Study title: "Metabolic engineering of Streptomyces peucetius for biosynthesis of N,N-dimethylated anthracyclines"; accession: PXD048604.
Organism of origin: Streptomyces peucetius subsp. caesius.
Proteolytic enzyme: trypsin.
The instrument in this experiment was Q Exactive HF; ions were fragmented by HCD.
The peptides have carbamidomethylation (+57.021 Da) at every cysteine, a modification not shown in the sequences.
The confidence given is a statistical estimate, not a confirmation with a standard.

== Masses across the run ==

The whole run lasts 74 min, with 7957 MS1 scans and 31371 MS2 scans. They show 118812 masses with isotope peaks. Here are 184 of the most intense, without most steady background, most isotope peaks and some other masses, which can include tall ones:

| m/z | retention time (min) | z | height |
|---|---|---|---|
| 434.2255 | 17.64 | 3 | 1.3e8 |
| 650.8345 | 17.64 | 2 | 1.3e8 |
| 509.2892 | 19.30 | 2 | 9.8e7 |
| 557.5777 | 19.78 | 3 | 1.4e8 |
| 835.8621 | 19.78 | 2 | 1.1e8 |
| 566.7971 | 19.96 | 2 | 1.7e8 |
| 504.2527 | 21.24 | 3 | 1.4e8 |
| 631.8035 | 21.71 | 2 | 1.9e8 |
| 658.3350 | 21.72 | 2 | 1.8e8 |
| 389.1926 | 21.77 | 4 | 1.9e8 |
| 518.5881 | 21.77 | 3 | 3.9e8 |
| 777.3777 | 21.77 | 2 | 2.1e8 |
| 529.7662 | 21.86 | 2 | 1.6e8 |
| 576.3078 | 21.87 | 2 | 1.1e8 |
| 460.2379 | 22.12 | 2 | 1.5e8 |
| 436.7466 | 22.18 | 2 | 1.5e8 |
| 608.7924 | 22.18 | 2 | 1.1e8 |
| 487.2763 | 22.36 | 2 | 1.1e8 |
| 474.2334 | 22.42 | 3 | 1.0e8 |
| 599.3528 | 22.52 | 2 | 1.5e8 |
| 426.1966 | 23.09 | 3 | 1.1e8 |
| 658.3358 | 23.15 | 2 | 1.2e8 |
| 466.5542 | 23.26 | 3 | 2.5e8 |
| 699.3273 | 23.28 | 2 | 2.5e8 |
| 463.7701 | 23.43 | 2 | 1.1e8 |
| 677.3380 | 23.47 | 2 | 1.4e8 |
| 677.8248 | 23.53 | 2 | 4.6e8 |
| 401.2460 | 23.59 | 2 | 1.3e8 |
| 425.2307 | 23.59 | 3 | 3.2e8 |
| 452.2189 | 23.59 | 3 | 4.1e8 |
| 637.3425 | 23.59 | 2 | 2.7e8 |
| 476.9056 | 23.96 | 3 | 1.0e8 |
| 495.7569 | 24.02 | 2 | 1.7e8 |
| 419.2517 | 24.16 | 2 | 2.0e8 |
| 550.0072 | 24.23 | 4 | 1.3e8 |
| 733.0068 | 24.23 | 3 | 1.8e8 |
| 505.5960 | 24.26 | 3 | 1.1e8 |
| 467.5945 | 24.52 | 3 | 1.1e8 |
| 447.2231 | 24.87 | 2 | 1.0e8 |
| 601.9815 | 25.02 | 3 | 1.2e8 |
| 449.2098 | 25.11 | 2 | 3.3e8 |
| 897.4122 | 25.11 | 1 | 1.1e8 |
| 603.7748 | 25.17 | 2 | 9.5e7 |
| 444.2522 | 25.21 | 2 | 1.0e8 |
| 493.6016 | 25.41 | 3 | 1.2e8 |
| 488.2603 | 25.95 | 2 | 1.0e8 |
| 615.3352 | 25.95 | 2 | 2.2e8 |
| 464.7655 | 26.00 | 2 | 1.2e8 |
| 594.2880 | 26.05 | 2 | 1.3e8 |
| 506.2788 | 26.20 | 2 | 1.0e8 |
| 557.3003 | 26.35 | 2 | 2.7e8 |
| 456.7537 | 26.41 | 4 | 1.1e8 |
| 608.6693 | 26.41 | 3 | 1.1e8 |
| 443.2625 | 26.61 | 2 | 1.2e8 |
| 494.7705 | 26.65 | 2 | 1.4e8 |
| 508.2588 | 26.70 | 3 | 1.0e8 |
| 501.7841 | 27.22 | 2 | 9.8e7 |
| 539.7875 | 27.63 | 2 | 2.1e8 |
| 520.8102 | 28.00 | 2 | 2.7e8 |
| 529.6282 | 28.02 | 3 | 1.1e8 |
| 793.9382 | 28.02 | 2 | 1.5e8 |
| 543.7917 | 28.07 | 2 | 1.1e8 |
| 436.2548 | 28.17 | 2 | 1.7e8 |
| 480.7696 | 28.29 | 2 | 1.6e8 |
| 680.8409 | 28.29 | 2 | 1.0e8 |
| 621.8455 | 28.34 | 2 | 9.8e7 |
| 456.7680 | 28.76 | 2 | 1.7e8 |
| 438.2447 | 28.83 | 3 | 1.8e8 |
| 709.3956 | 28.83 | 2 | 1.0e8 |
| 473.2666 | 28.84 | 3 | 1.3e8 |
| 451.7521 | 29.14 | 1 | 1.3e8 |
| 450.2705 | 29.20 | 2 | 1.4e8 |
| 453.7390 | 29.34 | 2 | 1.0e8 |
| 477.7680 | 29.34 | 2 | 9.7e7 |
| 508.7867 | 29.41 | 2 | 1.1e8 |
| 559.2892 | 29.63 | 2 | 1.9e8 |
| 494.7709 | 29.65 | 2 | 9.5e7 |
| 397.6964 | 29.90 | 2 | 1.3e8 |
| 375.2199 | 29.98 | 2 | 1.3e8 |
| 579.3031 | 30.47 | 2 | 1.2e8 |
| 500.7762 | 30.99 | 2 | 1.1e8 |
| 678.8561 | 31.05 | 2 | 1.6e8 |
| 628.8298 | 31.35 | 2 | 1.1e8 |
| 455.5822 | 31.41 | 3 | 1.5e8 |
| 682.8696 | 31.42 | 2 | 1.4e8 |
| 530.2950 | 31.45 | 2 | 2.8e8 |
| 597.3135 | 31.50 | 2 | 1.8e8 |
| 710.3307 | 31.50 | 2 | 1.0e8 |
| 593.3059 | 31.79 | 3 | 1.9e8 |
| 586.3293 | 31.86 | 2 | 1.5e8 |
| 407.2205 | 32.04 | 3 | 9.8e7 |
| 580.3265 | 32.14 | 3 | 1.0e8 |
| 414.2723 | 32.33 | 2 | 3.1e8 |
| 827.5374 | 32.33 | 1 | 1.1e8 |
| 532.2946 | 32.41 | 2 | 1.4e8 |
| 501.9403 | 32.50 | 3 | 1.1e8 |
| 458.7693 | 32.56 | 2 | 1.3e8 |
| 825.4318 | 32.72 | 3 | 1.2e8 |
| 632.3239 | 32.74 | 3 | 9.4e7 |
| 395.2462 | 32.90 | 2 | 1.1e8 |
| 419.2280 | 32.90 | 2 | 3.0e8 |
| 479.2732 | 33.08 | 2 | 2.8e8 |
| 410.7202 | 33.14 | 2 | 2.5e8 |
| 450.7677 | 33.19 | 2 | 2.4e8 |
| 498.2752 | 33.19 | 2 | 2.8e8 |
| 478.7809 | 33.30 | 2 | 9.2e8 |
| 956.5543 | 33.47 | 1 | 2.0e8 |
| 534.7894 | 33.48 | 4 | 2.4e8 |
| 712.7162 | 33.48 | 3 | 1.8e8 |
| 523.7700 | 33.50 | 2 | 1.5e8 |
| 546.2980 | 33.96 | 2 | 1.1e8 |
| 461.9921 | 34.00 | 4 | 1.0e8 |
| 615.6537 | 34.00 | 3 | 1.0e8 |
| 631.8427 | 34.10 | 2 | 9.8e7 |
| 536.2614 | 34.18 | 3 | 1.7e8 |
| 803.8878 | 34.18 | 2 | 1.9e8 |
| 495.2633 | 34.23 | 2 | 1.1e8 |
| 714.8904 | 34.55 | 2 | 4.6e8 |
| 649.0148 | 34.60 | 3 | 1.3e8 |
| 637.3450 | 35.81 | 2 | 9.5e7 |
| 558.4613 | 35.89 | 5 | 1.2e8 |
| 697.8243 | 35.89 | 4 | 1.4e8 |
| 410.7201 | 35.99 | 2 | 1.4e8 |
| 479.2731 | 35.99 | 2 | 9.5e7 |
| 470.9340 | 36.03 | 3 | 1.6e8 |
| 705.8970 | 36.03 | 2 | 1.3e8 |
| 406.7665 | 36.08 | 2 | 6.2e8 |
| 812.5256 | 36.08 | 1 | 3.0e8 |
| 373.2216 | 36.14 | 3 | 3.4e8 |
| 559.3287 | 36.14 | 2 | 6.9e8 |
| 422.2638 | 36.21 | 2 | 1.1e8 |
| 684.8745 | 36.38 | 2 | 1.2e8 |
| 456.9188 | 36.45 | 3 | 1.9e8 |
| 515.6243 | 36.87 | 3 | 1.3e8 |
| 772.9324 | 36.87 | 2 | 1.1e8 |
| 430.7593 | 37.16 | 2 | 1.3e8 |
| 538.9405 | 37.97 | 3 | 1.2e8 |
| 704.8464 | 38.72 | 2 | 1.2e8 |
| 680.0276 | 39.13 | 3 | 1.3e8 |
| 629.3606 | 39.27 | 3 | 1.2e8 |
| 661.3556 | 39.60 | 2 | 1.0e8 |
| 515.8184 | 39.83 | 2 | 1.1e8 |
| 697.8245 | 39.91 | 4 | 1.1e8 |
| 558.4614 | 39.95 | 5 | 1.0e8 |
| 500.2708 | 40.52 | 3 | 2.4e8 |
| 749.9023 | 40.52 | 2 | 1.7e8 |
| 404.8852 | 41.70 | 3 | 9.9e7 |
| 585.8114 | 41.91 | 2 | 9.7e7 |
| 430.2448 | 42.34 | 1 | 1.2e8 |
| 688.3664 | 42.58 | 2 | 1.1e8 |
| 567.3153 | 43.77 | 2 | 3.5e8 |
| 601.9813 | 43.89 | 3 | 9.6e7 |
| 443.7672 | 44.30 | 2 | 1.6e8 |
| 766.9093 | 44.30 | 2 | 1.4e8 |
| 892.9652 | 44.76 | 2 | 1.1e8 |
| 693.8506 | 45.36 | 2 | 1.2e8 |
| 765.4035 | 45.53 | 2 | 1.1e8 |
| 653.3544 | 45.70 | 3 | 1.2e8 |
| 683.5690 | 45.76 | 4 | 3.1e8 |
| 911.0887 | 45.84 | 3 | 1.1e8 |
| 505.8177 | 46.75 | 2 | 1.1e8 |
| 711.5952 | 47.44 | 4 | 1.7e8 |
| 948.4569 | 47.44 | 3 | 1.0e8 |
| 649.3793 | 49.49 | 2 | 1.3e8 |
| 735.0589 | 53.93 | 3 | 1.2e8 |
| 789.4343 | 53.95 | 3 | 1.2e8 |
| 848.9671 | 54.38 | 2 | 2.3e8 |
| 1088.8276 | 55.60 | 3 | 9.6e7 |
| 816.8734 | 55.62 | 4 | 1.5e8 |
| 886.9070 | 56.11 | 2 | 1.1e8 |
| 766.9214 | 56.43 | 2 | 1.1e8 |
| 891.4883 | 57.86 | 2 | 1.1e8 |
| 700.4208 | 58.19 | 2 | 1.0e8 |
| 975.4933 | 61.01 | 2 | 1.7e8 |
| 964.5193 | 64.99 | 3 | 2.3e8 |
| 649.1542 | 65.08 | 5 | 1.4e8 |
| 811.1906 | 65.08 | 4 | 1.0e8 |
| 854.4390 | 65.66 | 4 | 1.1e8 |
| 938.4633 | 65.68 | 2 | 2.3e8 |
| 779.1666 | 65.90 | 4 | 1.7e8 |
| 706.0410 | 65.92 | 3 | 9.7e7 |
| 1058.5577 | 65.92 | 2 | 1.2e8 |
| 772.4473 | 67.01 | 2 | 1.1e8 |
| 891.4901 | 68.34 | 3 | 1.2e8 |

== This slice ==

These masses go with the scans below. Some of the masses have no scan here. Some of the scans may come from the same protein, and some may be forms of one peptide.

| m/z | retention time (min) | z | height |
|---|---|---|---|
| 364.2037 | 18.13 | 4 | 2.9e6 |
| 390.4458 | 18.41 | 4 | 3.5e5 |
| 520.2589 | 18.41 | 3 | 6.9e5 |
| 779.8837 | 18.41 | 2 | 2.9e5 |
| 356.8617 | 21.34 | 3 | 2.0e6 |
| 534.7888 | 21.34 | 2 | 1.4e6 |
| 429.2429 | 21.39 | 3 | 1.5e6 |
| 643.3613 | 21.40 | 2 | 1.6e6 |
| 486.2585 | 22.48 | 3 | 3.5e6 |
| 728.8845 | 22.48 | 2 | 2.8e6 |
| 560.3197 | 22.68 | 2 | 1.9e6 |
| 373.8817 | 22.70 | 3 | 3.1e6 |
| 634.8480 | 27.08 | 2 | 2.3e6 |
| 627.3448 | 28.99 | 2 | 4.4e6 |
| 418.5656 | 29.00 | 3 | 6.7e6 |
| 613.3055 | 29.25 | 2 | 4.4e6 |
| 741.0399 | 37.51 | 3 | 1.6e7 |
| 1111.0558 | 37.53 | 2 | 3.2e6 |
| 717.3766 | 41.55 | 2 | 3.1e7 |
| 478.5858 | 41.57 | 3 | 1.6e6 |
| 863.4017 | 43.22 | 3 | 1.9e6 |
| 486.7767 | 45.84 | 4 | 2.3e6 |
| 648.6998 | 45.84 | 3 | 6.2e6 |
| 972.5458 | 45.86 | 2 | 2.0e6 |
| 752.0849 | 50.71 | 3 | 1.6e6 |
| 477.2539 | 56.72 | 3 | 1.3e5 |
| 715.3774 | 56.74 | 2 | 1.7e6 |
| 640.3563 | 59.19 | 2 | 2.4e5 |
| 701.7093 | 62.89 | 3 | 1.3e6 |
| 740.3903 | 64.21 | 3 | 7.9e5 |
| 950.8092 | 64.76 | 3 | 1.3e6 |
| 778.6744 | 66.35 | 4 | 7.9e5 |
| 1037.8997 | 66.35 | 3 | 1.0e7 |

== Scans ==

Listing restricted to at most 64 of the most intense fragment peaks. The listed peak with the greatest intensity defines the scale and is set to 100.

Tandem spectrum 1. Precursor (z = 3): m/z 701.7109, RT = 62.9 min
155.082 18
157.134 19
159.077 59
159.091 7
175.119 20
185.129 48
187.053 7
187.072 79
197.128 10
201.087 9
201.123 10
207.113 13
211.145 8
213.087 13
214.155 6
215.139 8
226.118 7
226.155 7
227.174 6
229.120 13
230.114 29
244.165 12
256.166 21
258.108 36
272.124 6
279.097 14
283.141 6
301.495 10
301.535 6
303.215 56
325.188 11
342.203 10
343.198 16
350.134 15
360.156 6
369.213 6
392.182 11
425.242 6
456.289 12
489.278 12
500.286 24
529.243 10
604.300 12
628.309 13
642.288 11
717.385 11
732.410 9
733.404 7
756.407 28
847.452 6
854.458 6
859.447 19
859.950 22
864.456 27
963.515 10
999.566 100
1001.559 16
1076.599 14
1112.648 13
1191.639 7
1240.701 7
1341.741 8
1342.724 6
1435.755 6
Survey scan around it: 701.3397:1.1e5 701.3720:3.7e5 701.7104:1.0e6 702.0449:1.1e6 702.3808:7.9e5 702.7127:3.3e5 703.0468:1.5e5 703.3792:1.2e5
Likeliest peptide: DAAYDLLTQIPGITCVKPK
P(correct): 90%
Peak labels: 244.17 y2, 732.41 y6, 999.57 y9, 500.29 y9 2+, 1112.65 y10, 1240.70 y11, 187.07 b2, 258.11 b3, 226.16 y2-H2O, 159.08 a2, 230.11 a3, 325.19 int LTQ-H2O, 342.20 int DLL, 343.20 int LTQ, 350.13 int AYD, 369.21 int PGIT, 392.18 int YDL, 529.24 int PGITC, 628.31 int PGITCV
Further peaks fit a co-eluting peptide: IAAEPGAGPFDLVFIDADKR (3+), giving 175.12 y1, 185.13 b2, 256.17 b3, 303.22 y2, 489.28 y4, 604.30 y5, 717.39 y6, 864.46 y7, 1191.64 y10, 1435.76 y12

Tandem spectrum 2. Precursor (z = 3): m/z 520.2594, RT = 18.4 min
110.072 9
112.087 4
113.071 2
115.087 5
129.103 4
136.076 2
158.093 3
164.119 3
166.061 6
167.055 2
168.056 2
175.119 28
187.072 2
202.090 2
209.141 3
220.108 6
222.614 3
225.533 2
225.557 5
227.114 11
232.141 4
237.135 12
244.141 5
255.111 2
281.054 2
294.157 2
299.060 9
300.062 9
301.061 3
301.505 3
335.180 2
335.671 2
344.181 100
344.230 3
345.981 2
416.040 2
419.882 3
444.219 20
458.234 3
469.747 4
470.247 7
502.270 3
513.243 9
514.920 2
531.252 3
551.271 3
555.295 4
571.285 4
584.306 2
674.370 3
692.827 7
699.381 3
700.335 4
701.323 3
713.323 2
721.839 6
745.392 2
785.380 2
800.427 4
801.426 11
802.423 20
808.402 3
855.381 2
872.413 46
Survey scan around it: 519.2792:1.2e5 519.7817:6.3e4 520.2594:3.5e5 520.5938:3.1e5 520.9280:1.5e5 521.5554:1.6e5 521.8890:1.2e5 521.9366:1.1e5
Likeliest peptide: VSDREGLDSRPGDR
P(correct): 90%
Peak labels: 175.12 y1, 444.22 y4, 222.61 y4 2+, 344.18 y6 2+, 551.27 y10 2+, 419.88 y11 3+, 458.23 b4, 872.41 b8, 692.83 b13 2+, 158.09 y1-NH3, 335.18 y6-H2O 2+, 335.67 y6-NH3 2+, 721.84 y13-NH3 2+, 855.38 b8-NH3, 187.07 int EG, 244.14 int SR, 112.09 R-NH3 immonium

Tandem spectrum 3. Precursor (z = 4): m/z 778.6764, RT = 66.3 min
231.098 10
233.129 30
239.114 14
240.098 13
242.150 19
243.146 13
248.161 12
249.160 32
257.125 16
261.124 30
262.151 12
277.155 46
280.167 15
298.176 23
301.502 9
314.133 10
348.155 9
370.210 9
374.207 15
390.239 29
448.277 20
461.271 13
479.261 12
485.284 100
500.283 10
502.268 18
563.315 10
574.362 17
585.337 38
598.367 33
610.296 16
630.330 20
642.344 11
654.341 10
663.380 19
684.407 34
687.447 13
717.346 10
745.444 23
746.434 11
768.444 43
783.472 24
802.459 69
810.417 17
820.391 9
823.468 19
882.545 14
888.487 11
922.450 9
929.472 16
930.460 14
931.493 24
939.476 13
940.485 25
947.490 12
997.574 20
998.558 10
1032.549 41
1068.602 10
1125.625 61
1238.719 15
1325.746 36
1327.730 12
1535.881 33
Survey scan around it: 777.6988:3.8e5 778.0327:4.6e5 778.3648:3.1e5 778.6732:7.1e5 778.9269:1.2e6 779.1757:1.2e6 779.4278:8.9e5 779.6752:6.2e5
Likeliest peptide: LVVDNTFASPYLQQPISLGADVVVHSLTK
P(correct): 99%
Peak labels: 248.16 y2, 448.28 y4, 585.34 y5, 684.41 y6, 783.47 y7, 882.55 y8, 997.57 y9, 1068.60 y10, 1125.63 y11, 563.32 y11 2+, 1238.72 y12, 1325.75 y13, 663.38 y13 2+, 1535.88 y15, 768.44 y15 2+, 642.34 b6, 947.49 b9, 823.47 y16-H2O 2+, 929.47 b9-H2O, 930.46 b9-NH3, 242.15 int LGA, 280.17 int PIS-H2O, 298.18 int PIS, 348.16 int SPY, 370.21 int LQQ, 374.21 int PYL, 502.27 int PYLQ, 630.33 int PYLQQ

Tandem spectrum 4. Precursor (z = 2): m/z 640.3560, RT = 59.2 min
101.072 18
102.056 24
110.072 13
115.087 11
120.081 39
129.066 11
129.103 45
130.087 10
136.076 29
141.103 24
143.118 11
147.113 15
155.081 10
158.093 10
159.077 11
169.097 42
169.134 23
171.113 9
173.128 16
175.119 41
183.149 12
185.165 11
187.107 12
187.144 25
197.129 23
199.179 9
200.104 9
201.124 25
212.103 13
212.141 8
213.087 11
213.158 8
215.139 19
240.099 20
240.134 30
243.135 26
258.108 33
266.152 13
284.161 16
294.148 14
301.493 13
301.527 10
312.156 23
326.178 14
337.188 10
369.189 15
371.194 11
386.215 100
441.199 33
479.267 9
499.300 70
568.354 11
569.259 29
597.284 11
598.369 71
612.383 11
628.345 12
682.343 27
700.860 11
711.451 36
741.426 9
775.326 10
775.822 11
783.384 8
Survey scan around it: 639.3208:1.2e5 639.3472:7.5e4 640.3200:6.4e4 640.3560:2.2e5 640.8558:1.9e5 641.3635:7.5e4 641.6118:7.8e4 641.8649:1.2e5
Likeliest peptide: [Gln->pyro-Glu]-QSIEQLVLPGGR
P(correct): 95%
Peak labels: 175.12 y1, 386.22 y4, 499.30 y5, 598.37 y6, 711.45 y7, 312.16 b3, 441.20 b4, 569.26 b5, 682.34 b6, 158.09 y1-NH3, 369.19 y4-NH3, 294.15 b3-H2O, 284.16 a3, 212.10 int PGG, 371.19 int IEQ, 101.07 Q immonium, 102.06 E immonium

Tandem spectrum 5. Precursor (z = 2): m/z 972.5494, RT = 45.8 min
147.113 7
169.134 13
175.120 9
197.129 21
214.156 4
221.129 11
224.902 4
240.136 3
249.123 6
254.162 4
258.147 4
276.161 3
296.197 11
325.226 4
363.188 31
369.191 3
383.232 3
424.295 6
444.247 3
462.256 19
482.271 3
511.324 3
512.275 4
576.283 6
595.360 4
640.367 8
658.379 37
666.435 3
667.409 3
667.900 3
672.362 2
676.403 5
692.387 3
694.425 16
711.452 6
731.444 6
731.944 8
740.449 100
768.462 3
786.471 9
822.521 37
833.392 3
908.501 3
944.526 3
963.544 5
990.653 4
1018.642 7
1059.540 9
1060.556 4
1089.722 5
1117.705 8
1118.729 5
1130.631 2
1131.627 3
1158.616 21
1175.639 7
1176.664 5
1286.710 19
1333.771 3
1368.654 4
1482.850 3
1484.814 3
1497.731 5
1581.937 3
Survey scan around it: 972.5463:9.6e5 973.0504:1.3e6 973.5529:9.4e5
Likeliest peptide: TFTDPRDILVKPVVSEK
P(correct): 99%
Peak labels: 147.11 y1, 363.19 y3, 462.26 y4, 658.38 y6, 786.47 y7, 740.45 y13 2+, 249.12 b2, 1059.54 b9, 1158.62 b10, 1286.71 b11, 692.39 b12 2+, 258.15 y2-H2O, 444.25 y4-H2O, 640.37 y6-H2O, 768.46 y7-H2O, 731.44 y13-H2O 2+, 731.94 y13-NH3 2+, 221.13 a2, 963.54 precursor-H2O 2+, 169.13 int PV-CO, 197.13 int PV, 254.16 int PR, 296.20 int PVV, 325.23 int VKP, 369.19 int DPR, 383.23 int PVVS, 424.30 int VKPV, 482.27 int PRDI, 512.28 int PVVSE, 595.36 int PRDIL, 694.43 int PRDILV

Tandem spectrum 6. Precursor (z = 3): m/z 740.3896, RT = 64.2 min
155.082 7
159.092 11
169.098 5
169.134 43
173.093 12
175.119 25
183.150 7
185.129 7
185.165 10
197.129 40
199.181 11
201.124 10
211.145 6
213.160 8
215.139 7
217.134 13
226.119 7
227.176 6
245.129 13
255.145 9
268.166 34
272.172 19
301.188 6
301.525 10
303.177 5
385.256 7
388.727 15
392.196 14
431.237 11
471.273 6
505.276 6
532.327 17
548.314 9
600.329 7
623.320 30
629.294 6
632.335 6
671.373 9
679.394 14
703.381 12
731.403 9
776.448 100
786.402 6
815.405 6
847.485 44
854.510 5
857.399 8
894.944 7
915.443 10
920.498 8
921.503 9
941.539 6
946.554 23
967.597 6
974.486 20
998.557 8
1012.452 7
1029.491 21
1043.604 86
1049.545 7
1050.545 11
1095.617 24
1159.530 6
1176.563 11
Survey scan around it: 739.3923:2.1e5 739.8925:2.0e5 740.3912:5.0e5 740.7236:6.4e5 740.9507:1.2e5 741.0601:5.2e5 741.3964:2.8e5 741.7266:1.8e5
Likeliest peptide: ATLDKAADENFPVAPFFLPR
P(correct): 99%
Peak labels: 175.12 y1, 272.17 y2, 385.26 y3, 532.33 y4, 679.39 y5, 776.45 y6, 388.73 y6 2+, 847.49 y7, 946.55 y8, 1043.60 y9, 173.09 b2, 671.37 b7, 786.40 b8, 915.44 b9, 1029.49 b10, 1176.56 b11, 255.15 y2-NH3, 155.08 b2-H2O, 268.17 b3-H2O, 1012.45 b10-NH3, 1159.53 b11-NH3, 169.10 int AP, 169.13 int PV-CO, 183.15 int LP-CO, 197.13 int PV, 211.15 int LP, 215.14 int TL, 217.13 int FP-CO, 245.13 int FP, 392.20 int PFF

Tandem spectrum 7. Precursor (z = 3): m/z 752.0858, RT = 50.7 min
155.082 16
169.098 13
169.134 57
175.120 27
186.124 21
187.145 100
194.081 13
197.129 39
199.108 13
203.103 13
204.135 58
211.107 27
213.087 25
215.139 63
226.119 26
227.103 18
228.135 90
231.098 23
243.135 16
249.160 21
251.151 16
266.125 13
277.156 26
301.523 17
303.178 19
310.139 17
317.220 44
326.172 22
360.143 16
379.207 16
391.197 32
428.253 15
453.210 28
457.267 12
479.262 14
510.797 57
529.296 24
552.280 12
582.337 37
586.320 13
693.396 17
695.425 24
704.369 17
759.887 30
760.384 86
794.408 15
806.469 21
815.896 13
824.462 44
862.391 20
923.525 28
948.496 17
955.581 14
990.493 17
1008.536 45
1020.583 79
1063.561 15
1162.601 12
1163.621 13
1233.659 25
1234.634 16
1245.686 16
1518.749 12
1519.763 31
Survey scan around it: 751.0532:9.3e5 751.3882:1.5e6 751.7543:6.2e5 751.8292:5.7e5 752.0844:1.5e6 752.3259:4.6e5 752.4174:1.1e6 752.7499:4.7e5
Likeliest peptide: TLLEVHLSDPGAPVELHQLGK with an M+1 precursor
P(correct): 99%
Peak labels: 204.14 y2, 317.22 y3, 582.34 y5, 695.43 y6, 824.46 y7, 923.53 y8, 1020.58 y9, 510.80 y9 2+, 1245.69 y12, 215.14 b2, 457.27 b4, 693.40 b6, 806.47 b7, 1008.54 b9, 1162.60 b11, 1233.66 b12, 186.12 y2-H2O, 428.25 y4-NH3, 197.13 b2-H2O, 187.15 a2, 155.08 int PG, 169.10 int AP, 213.09 int DP, 226.12 int PGA, 243.14 int LE, 251.15 int HL, 266.13 int HQ, 326.17 int PVE, 379.21 int LHQ, 453.21 int HLSD, 479.26 int LEVH, 704.37 int PVELHQ

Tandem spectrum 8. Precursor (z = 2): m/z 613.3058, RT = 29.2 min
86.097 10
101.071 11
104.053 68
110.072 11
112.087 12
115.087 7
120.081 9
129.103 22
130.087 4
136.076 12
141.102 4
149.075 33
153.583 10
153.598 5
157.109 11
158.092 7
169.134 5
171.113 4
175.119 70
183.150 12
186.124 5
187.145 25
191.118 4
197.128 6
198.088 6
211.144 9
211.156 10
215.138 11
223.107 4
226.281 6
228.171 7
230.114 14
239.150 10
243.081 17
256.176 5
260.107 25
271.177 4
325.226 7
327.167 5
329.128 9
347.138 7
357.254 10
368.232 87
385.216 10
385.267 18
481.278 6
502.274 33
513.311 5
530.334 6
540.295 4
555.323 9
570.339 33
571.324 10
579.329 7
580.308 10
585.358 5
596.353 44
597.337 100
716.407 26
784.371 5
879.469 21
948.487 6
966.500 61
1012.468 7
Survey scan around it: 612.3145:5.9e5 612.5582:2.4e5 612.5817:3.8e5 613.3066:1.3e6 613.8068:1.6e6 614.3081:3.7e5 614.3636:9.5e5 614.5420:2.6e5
Likeliest peptide: MQSYTIGQAAR
P(correct): 99%
Peak labels: 175.12 y1, 502.27 y5, 716.41 y7, 879.47 y8, 966.50 y9, 260.11 b2, 347.14 b3, 157.11 y1-H2O, 158.09 y1-NH3, 948.49 y9-H2O, 243.08 b2-NH3, 329.13 b3-H2O, 86.10 L/I immonium, 101.07 Q immonium, 104.05 M immonium, 112.09 R-NH3 immonium, 136.08 Y immonium

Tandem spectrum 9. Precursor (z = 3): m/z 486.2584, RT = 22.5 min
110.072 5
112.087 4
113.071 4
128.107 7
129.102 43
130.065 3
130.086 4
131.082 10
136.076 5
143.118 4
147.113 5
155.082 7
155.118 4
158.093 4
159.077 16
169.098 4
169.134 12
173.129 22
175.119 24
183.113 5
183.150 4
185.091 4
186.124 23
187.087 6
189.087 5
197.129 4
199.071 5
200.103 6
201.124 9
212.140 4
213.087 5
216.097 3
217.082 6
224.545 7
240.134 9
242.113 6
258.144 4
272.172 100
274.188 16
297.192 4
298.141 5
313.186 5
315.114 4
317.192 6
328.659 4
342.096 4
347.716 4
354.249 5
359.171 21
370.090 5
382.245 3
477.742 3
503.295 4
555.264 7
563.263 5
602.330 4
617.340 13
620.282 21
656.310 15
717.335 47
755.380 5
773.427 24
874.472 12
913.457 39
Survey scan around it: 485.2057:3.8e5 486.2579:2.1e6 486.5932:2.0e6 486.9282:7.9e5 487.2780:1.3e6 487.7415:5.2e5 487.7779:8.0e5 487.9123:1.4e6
Likeliest peptide: TGTVGKPVPGCEVR
P(correct): 99%
Peak labels: 175.12 y1, 274.19 y2, 563.26 y4, 620.28 y5, 717.34 y6, 359.17 y6 2+, 913.46 y8, 159.08 b2, 158.09 y1-NH3, 242.11 b3-H2O, 131.08 a2, 240.13 int GTV-H2O, 258.14 int GTV, 315.11 int PGC, 382.25 int VGKP, 112.09 R-NH3 immonium

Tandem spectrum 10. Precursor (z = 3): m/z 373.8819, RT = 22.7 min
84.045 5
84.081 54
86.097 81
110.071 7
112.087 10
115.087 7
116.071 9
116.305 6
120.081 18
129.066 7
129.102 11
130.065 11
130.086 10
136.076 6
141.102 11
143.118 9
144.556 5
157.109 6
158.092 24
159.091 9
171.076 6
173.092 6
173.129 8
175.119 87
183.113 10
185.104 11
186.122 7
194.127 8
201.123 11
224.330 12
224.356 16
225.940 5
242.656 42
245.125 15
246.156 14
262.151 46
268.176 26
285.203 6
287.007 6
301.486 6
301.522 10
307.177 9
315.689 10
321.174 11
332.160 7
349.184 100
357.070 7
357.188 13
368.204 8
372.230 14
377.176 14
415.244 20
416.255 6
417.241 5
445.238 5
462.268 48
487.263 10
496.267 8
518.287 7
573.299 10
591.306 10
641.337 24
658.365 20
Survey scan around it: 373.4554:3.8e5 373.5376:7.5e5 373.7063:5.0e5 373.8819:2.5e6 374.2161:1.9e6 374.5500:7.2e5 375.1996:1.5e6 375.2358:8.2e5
Likeliest peptide: KRFPEISSR
P(correct): 99%
Peak labels: 175.12 y1, 262.15 y2, 349.18 y3, 462.27 y4, 591.31 y5, 496.27 y8 2+, 285.20 b2, 658.37 b5, 157.11 y1-H2O, 158.09 y1-NH3, 245.13 y2-NH3, 332.16 y3-NH3, 445.24 y4-NH3, 573.30 y5-H2O, 487.26 y8-H2O 2+, 268.18 b2-NH3, 415.24 b3-NH3, 641.34 b5-NH3, 321.17 b5-NH3 2+, 368.20 precursor-NH3 3+, 173.13 int IS-CO, 183.11 int IS-H2O, 201.12 int IS, 84.05 E-H2O immonium, 84.08 K-NH3 immonium, 86.10 L/I immonium, 112.09 R-NH3 immonium, 120.08 F immonium

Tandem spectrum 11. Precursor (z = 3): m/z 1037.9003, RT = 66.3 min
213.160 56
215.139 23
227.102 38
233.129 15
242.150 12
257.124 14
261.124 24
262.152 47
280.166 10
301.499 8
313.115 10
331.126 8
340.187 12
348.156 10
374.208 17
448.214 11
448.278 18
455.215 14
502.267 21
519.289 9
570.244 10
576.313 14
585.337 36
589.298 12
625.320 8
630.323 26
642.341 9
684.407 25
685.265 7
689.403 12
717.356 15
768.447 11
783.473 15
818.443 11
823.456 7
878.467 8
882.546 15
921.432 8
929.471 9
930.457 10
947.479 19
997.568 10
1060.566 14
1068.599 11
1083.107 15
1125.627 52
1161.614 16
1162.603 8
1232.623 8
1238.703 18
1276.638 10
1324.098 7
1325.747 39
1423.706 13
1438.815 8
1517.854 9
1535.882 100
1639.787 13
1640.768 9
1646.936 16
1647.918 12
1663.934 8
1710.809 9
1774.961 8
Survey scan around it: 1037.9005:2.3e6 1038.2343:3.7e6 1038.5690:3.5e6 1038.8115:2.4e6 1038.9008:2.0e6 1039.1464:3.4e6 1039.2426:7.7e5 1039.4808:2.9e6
Same neutral mass as scan 3, in a different charge state and at about the same time. Recurring here: that scan's y8, y9, y10, y11, y12, y13, y15 and y15 2+.
Likeliest peptide: LVVDNTFASPYLQQPISLGADVVVHSLTK
P(correct): 99%
Peak labels: 448.28 y4, 585.34 y5, 684.41 y6, 783.47 y7, 882.55 y8, 997.57 y9, 1068.60 y10, 1125.63 y11, 1238.70 y12, 1325.75 y13, 1438.82 y14, 1535.88 y15, 768.45 y15 2+, 1663.93 y16, 1083.11 y20 2+, 213.16 b2, 642.34 b6, 947.48 b9, 1517.85 y15-H2O, 1646.94 y16-NH3, 823.46 y16-H2O 2+, 1774.96 y17-NH3, 625.32 b6-NH3, 929.47 b9-H2O, 930.46 b9-NH3, 215.14 int LT, 233.13 int PY-CO, 242.15 int LQ, 257.12 int QQ, 261.12 int PY, 313.12 int DNT-H2O, 331.13 int DNT, 348.16 int SPY, 374.21 int PYL, 502.27 int PYLQ, 630.32 int PYLQQ

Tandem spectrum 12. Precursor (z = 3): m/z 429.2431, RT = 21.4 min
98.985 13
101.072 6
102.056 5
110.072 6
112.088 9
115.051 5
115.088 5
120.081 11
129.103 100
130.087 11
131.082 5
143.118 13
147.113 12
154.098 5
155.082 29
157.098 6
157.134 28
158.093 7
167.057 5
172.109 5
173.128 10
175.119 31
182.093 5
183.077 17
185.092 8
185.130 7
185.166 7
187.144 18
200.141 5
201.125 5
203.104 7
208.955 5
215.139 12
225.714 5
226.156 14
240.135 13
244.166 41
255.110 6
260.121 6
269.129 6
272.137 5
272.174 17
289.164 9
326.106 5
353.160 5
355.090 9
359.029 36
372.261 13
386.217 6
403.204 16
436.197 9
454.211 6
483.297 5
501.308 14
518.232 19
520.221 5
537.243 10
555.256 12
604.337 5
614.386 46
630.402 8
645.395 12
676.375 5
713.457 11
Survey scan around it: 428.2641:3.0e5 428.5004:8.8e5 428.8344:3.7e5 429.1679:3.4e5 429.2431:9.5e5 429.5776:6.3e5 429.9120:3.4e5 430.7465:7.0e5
Likeliest peptide: QAGGGTTVLEKPK
P(correct): 99%
Peak labels: 147.11 y1, 244.17 y2, 372.26 y3, 501.31 y4, 614.39 y5, 713.46 y6, 129.10 y1-H2O, 130.09 y1-NH3, 226.16 y2-H2O, 483.30 y4-H2O, 182.09 b2-H2O, 183.08 b2-NH3, 353.16 b5-H2O, 555.26 b7-H2O, 101.07 a1, 172.11 a2, 102.06 E immonium

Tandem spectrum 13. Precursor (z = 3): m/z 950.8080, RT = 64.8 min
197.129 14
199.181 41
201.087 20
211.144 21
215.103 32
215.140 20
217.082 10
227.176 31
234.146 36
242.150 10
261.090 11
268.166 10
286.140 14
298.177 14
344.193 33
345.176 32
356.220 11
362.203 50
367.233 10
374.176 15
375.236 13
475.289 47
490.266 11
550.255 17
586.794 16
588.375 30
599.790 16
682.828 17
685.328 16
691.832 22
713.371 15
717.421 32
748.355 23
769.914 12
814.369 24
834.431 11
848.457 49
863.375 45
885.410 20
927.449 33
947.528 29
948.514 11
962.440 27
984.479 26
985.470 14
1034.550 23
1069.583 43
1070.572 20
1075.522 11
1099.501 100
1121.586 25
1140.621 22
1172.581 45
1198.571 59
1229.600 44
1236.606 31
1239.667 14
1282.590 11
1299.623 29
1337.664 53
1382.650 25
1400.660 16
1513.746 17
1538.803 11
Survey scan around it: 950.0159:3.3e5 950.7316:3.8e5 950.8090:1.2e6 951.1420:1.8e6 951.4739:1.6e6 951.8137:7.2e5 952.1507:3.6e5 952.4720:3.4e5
Likeliest peptide: DVAENRELGDVTTLTDSSVMELIQSK
P(correct): 99%
Peak labels: 234.15 y2, 362.20 y3, 475.29 y4, 588.38 y5, 717.42 y6, 848.46 y7, 947.53 y8, 1034.55 y9, 1121.59 y10, 1236.61 y11, 1337.66 y12, 215.10 b2, 286.14 b3, 685.33 b6, 814.37 b7, 927.45 b8, 984.48 b9, 1099.50 b10, 550.26 b10 2+, 1198.57 b11, 599.79 b11 2+, 1299.62 b12, 1400.66 b13, 1513.75 b14, 344.19 y3-H2O, 345.18 y3-NH3, 1282.59 b12-NH3, 1382.65 b13-H2O, 691.83 b13-H2O 2+, 197.13 int TL-H2O, 199.18 int LI-CO, 201.09 int AE, 215.14 int TL, 217.08 int TD, 227.18 int LI, 242.15 int IQ, 261.09 int ME, 356.22 int ELI, 374.18 int MEL

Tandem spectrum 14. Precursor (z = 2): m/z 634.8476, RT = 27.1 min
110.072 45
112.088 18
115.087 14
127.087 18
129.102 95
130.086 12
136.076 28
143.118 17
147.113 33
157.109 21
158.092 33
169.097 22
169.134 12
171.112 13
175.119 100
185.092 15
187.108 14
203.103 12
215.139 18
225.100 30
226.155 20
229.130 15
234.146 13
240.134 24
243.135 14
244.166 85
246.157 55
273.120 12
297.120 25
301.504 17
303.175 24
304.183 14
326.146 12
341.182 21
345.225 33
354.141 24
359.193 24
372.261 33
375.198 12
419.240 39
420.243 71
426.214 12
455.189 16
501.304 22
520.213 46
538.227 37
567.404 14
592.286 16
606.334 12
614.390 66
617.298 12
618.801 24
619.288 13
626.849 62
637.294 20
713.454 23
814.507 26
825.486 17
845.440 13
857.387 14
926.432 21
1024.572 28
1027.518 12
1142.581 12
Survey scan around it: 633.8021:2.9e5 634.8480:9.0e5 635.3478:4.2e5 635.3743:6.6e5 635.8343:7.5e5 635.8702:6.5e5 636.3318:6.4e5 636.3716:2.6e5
Against scan 12, this peptide measures about 17.03 Da lighter. Shared peaks include that scan's y1, y2, y3, y4, y5 and y6.
Likeliest peptide: [Gln->pyro-Glu]-QAGGGTTVLEKPK
P(correct): 99%
Peak labels: 147.11 y1, 244.17 y2, 372.26 y3, 501.30 y4, 614.39 y5, 713.45 y6, 814.51 y7, 297.12 b4, 354.14 b5, 455.19 b6, 129.10 y1-H2O, 130.09 y1-NH3, 226.16 y2-H2O, 538.23 b7-H2O, 637.29 b8-H2O, 326.15 a5, 273.12 int GGGT, 359.19 int GTTV

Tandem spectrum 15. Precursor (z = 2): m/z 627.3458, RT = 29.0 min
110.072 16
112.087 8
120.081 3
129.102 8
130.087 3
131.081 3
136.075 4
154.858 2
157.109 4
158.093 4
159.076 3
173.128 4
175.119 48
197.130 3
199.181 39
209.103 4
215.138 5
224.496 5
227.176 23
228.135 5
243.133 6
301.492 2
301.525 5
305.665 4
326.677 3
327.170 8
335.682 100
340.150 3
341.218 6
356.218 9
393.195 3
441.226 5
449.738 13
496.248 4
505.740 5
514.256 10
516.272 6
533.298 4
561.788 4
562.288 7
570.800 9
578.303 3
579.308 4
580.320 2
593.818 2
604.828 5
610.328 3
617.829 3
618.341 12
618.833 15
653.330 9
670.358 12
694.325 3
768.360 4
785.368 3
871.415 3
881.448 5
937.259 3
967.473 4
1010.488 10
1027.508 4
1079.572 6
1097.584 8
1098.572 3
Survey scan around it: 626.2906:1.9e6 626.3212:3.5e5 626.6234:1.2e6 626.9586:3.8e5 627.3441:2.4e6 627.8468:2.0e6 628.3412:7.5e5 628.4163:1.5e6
Likeliest peptide: IIEIDHAMRR
P(correct): 99%
Peak labels: 175.12 y1, 533.30 y4, 670.36 y5, 335.68 y5 2+, 393.20 y6 2+, 449.74 y7 2+, 1027.51 y8, 514.26 y8 2+, 570.80 y9 2+, 227.18 b2, 356.22 b3, 1079.57 b9, 157.11 y1-H2O, 158.09 y1-NH3, 516.27 y4-NH3, 653.33 y5-NH3, 327.17 y5-NH3 2+, 768.36 y6-NH3, 881.45 y7-NH3, 441.23 y7-NH3 2+, 1010.49 y8-NH3, 505.74 y8-NH3 2+, 562.29 y9-NH3 2+, 199.18 a2, 618.34 precursor-H2O 2+, 618.83 precursor-NH3 2+, 209.10 int HA, 215.14 int IE-CO, 243.13 int IE, 496.25 int HAMR, 110.07 H immonium, 112.09 R-NH3 immonium

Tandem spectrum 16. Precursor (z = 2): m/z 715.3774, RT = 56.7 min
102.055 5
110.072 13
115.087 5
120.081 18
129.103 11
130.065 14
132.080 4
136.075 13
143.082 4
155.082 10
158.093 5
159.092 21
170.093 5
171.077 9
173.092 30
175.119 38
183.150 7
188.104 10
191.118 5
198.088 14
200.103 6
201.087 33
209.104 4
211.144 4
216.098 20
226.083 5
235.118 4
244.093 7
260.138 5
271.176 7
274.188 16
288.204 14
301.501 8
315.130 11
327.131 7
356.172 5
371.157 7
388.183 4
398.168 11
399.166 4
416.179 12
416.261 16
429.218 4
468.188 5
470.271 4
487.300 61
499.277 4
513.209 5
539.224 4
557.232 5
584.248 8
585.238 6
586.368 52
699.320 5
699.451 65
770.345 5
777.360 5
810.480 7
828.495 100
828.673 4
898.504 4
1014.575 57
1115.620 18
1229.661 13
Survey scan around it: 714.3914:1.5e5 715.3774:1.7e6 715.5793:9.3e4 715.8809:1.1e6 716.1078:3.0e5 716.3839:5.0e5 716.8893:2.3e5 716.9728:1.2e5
Likeliest peptide: AENTWELVAQLR
P(correct): 99%
Peak labels: 175.12 y1, 288.20 y2, 416.26 y3, 487.30 y4, 586.37 y5, 699.45 y6, 828.50 y7, 1014.58 y8, 1115.62 y9, 1229.66 y10, 201.09 b2, 315.13 b3, 416.18 b4, 158.09 y1-NH3, 271.18 y2-NH3, 470.27 y4-NH3, 810.48 y7-H2O, 499.28 y8-NH3 2+, 398.17 b4-H2O, 584.25 b5-H2O, 173.09 a2, 388.18 a4, 188.10 int NT-CO, 198.09 int NT-H2O, 200.10 int AQ, 216.10 int NT, 226.08 int EN-H2O, 244.09 int EN, 102.06 E immonium, 159.09 W immonium

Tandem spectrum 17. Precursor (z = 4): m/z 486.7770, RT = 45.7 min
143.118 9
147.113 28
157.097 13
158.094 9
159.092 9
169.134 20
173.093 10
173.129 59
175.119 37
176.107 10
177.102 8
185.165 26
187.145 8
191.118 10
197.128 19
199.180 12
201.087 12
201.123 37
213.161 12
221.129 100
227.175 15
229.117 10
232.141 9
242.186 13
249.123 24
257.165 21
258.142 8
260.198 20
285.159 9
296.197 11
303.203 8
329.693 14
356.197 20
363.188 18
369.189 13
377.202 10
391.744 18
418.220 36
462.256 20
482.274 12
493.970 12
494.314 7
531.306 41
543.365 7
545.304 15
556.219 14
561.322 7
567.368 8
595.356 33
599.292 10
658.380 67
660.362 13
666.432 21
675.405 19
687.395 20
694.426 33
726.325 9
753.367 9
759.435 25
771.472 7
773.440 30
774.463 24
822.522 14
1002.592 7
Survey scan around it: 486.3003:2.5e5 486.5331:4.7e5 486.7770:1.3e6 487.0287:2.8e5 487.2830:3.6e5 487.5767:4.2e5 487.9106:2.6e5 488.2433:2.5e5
The same neutral mass as scan 5, at another charge and at about the same time. Recurring here: that scan's b2, y1, y3, y4 and y6.
Likeliest peptide: TFTDPRDILVKPVVSEK
P(correct): 90%
Peak labels: 147.11 y1, 363.19 y3, 462.26 y4, 561.32 y5, 658.38 y6, 329.69 y6 2+, 493.97 y13 3+, 249.12 b2, 258.14 y2-H2O, 173.09 y3-H2O 2+, 221.13 a2, 482.27 precursor-H2O 4+, 296.20 int PVV, 369.19 int DPR, 595.36 int PRDIL, 694.43 int PRDILV

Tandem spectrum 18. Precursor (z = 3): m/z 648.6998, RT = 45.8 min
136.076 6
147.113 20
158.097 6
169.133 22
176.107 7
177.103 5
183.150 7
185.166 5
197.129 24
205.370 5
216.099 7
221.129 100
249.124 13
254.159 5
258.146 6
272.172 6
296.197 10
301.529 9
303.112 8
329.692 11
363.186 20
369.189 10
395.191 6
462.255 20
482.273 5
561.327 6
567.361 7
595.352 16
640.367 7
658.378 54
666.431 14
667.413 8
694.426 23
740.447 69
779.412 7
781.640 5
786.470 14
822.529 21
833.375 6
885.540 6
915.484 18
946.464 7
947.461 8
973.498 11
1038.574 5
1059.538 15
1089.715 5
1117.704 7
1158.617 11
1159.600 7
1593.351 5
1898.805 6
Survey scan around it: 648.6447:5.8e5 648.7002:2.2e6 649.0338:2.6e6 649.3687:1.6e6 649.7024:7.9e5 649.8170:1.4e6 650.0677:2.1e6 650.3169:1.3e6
The same neutral mass as scan 17, at another charge and at about the same time. Shared peaks include scan 17's b2, y1, y3, y4, y5, y6 and y6 2+.
Likeliest peptide: TFTDPRDILVKPVVSEK
P(correct): 99%
Peak labels: 147.11 y1, 363.19 y3, 462.26 y4, 561.33 y5, 658.38 y6, 329.69 y6 2+, 786.47 y7, 885.54 y8, 740.45 y13 2+, 249.12 b2, 833.38 b7, 946.46 b8, 1059.54 b9, 1158.62 b10, 258.15 y2-H2O, 640.37 y6-H2O, 221.13 a2, 169.13 int PV-CO, 197.13 int PV, 254.16 int PR, 296.20 int PVV, 369.19 int DPR, 482.27 int PRDI, 595.35 int PRDIL, 694.43 int PRDILV, 947.46 b8 iso1

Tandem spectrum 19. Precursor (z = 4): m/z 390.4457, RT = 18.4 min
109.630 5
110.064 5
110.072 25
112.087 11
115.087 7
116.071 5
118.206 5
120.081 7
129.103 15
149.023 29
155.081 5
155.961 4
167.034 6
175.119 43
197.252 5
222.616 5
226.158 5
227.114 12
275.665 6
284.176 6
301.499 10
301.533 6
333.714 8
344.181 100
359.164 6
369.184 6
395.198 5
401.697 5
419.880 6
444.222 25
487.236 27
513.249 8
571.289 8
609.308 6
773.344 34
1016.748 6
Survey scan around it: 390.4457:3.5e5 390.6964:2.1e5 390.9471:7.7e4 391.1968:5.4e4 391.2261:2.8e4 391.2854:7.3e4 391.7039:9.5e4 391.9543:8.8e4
Same neutral mass as scan 2, at another charge and at about the same time. Shared peaks include scan 2's y1, y4, y4 2+, y6 2+ and y11 3+.
Likeliest peptide: VSDREGLDSRPGDR
P(correct): 90%
Peak labels: 175.12 y1, 444.22 y4, 222.62 y4 2+, 344.18 y6 2+, 401.70 y7 2+, 419.88 y11 3+, 487.24 y13 3+, 155.08 int PG, 112.09 R-NH3 immonium

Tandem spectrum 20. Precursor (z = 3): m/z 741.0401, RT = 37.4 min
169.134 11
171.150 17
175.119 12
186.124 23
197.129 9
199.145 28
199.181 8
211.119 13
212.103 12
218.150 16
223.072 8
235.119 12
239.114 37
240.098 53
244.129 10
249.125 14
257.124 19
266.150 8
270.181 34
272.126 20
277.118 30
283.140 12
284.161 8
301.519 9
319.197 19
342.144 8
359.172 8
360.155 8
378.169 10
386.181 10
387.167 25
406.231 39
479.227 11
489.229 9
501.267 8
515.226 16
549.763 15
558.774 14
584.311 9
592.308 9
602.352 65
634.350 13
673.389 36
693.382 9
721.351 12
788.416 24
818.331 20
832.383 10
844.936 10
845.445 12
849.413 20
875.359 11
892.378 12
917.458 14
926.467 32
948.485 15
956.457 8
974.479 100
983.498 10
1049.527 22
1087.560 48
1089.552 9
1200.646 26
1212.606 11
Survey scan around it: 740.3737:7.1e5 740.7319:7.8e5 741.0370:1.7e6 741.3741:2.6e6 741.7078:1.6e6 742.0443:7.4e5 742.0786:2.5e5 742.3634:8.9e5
Likeliest peptide: QQFETSDGKLLGEDAPVSTAK
P(correct): 99%
Peak labels: 218.15 y2, 319.20 y3, 406.23 y4, 602.35 y6, 673.39 y7, 788.42 y8, 917.46 y9, 974.48 y10, 1087.56 y11, 1200.65 y12, 693.38 y14 2+, 844.94 y17 2+, 257.12 b2, 479.23 y10-NH3 2+, 592.31 y12-NH3 2+, 239.11 b2-H2O, 240.10 b2-NH3, 386.18 b3-H2O, 387.17 b3-NH3, 515.23 b4-H2O, 818.33 b7-H2O, 875.36 b8-H2O, 558.77 b10-H2O 2+, 169.13 int PV-CO, 186.12 int GK, 197.13 int PV, 249.13 int FE-CO, 266.15 int PVS-H2O, 277.12 int FE, 284.16 int PVS, 360.16 int FET-H2O, 378.17 int FET, 845.45 y17 2+ iso1

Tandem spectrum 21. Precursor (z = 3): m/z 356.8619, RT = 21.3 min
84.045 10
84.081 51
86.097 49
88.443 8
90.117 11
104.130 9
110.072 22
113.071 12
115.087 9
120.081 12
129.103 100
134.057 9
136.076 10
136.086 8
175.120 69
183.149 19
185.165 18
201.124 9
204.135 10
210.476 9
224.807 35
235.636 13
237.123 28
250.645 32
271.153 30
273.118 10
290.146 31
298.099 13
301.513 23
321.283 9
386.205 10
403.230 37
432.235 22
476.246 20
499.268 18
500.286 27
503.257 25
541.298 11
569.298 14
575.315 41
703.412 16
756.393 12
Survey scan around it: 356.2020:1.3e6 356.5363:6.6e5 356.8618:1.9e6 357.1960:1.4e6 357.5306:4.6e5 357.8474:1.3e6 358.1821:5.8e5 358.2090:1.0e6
Likeliest peptide: AGFRHPLDR
P(correct): 99%
Peak labels: 175.12 y1, 290.15 y2, 403.23 y3, 500.29 y4, 250.65 y4 2+, 499.27 y8 2+, 432.24 b4, 569.30 b5, 273.12 y2-NH3, 386.21 y3-NH3, 541.30 a5, 86.10 L/I immonium, 110.07 H immonium, 120.08 F immonium

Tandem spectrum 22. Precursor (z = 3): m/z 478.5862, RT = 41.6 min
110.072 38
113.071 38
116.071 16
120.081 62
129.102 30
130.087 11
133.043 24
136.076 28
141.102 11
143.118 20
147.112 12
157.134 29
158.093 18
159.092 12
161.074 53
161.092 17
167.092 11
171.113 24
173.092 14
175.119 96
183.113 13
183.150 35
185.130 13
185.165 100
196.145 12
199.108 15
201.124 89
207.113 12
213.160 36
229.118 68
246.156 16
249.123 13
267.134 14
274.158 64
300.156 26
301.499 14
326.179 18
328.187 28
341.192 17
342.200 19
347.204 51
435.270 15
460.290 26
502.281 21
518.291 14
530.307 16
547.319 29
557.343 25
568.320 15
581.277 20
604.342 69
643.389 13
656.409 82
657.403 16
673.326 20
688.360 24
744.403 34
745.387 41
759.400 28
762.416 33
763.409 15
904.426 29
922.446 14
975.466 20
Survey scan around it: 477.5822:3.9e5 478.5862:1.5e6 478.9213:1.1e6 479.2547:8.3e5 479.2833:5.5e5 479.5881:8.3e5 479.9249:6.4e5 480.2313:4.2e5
Likeliest peptide: VLDLACGTGSITAR
P(correct): 99%
Peak labels: 175.12 y1, 246.16 y2, 347.20 y3, 460.29 y4, 547.32 y5, 604.34 y6, 762.42 y8, 922.45 y9, 213.16 b2, 328.19 b3, 158.09 y1-NH3, 688.36 y7-NH3, 744.40 y8-H2O, 745.39 y8-NH3, 904.43 y9-H2O, 975.47 y10-H2O, 185.17 a2, 300.16 int DLA, 342.20 int LDL, 133.04 C(cam) immonium

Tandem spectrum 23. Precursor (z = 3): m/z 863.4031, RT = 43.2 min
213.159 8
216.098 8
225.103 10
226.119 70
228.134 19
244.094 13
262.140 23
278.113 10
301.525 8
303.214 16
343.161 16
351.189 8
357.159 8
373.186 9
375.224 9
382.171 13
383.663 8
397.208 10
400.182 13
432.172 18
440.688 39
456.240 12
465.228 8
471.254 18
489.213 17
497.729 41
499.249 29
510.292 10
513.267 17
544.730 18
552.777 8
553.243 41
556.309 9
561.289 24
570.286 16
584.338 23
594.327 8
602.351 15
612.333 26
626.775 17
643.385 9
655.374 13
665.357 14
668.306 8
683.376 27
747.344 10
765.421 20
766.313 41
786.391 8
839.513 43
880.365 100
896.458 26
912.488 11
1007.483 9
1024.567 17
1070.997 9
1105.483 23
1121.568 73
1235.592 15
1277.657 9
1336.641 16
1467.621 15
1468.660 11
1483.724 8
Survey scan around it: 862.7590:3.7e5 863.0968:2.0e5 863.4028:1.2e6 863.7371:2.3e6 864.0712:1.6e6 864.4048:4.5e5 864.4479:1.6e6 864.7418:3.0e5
Likeliest peptide: RGHNEGDNPQFTNPQMYNLIDK
P(correct): 99%
Peak labels: 262.14 y2, 375.22 y3, 602.35 y5, 765.42 y6, 896.46 y7, 1121.57 y9, 561.29 y9 2+, 1235.59 y10, 1336.64 y11, 1483.72 y12, 351.19 b3, 465.23 b4, 766.31 b7, 383.66 b7 2+, 880.37 b8, 440.69 b8 2+, 489.21 b9 2+, 1105.48 b10, 553.24 b10 2+, 626.78 b11 2+, 1467.62 b13, 584.34 y5-H2O, 1007.48 y8-NH3, 552.78 y9-NH3 2+, 432.17 b8-NH3 2+, 544.73 b10-NH3 2+, 668.31 b12-H2O 2+, 216.10 int TN, 226.12 int PQ, 228.13 int NL, 244.09 int NE, 278.11 int YN, 357.16 int PQM, 373.19 int PQF, 747.34 int PQMYNL

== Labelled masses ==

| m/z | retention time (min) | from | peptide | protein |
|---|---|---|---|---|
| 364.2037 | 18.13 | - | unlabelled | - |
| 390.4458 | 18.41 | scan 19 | VSDREGLDSRPGDR | - |
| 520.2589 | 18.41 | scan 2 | VSDREGLDSRPGDR | - |
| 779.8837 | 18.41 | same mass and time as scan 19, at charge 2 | VSDREGLDSRPGDR | - |
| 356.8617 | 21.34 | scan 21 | AGFRHPLDR | Helix-turn-helix domain-containing protein (A0ABY6I9C6) |
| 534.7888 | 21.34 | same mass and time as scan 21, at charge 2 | AGFRHPLDR | Helix-turn-helix domain-containing protein (A0ABY6I9C6) |
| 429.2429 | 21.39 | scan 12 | QAGGGTTVLEKPK | - |
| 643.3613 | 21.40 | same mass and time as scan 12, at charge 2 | QAGGGTTVLEKPK | - |
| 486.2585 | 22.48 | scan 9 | TGTVGKPVPGCEVR | - |
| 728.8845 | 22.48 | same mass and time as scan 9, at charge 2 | TGTVGKPVPGCEVR | - |
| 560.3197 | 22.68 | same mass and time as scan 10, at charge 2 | KRFPEISSR | - |
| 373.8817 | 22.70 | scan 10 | KRFPEISSR | - |
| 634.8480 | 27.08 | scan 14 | [Gln->pyro-Glu]-QAGGGTTVLEKPK | - |
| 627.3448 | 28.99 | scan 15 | IIEIDHAMRR | - |
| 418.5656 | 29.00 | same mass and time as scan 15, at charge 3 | IIEIDHAMRR | - |
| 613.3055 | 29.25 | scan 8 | MQSYTIGQAAR | Helix-turn-helix transcriptional regulator (A0ABY6IE29) |
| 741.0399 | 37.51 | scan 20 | QQFETSDGKLLGEDAPVSTAK | - |
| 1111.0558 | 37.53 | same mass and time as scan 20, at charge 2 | QQFETSDGKLLGEDAPVSTAK | - |
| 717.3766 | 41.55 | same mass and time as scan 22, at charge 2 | VLDLACGTGSITAR | - |
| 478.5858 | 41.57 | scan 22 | VLDLACGTGSITAR | - |
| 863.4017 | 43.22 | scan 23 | RGHNEGDNPQFTNPQMYNLIDK | - |
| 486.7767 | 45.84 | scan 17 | TFTDPRDILVKPVVSEK | - |
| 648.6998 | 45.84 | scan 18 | TFTDPRDILVKPVVSEK | - |
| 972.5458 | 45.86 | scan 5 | TFTDPRDILVKPVVSEK | - |
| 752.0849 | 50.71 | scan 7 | TLLEVHLSDPGAPVELHQLGK with an M+1 precursor | - |
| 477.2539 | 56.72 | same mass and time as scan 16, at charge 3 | AENTWELVAQLR | - |
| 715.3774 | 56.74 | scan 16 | AENTWELVAQLR | - |
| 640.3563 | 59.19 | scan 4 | [Gln->pyro-Glu]-QSIEQLVLPGGR | alanine transaminase (A0ABY6IAT2) |
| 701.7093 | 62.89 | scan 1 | DAAYDLLTQIPGITCVKPK | alanine transaminase (A0ABY6IAT2) |
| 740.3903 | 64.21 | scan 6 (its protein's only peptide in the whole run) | ATLDKAADENFPVAPFFLPR | hpnC (rests on one peptide) |
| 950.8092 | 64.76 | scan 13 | DVAENRELGDVTTLTDSSVMELIQSK | - |
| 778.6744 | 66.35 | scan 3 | LVVDNTFASPYLQQPISLGADVVVHSLTK | - |
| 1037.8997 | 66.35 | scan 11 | LVVDNTFASPYLQQPISLGADVVVHSLTK | - |

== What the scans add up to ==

- Scans 1 and 4: 2 peptides of alanine transaminase (OGH68_23330, A0ABY6IAT2). These scans cover residues 292-303 and 309-327 of its 403 residues.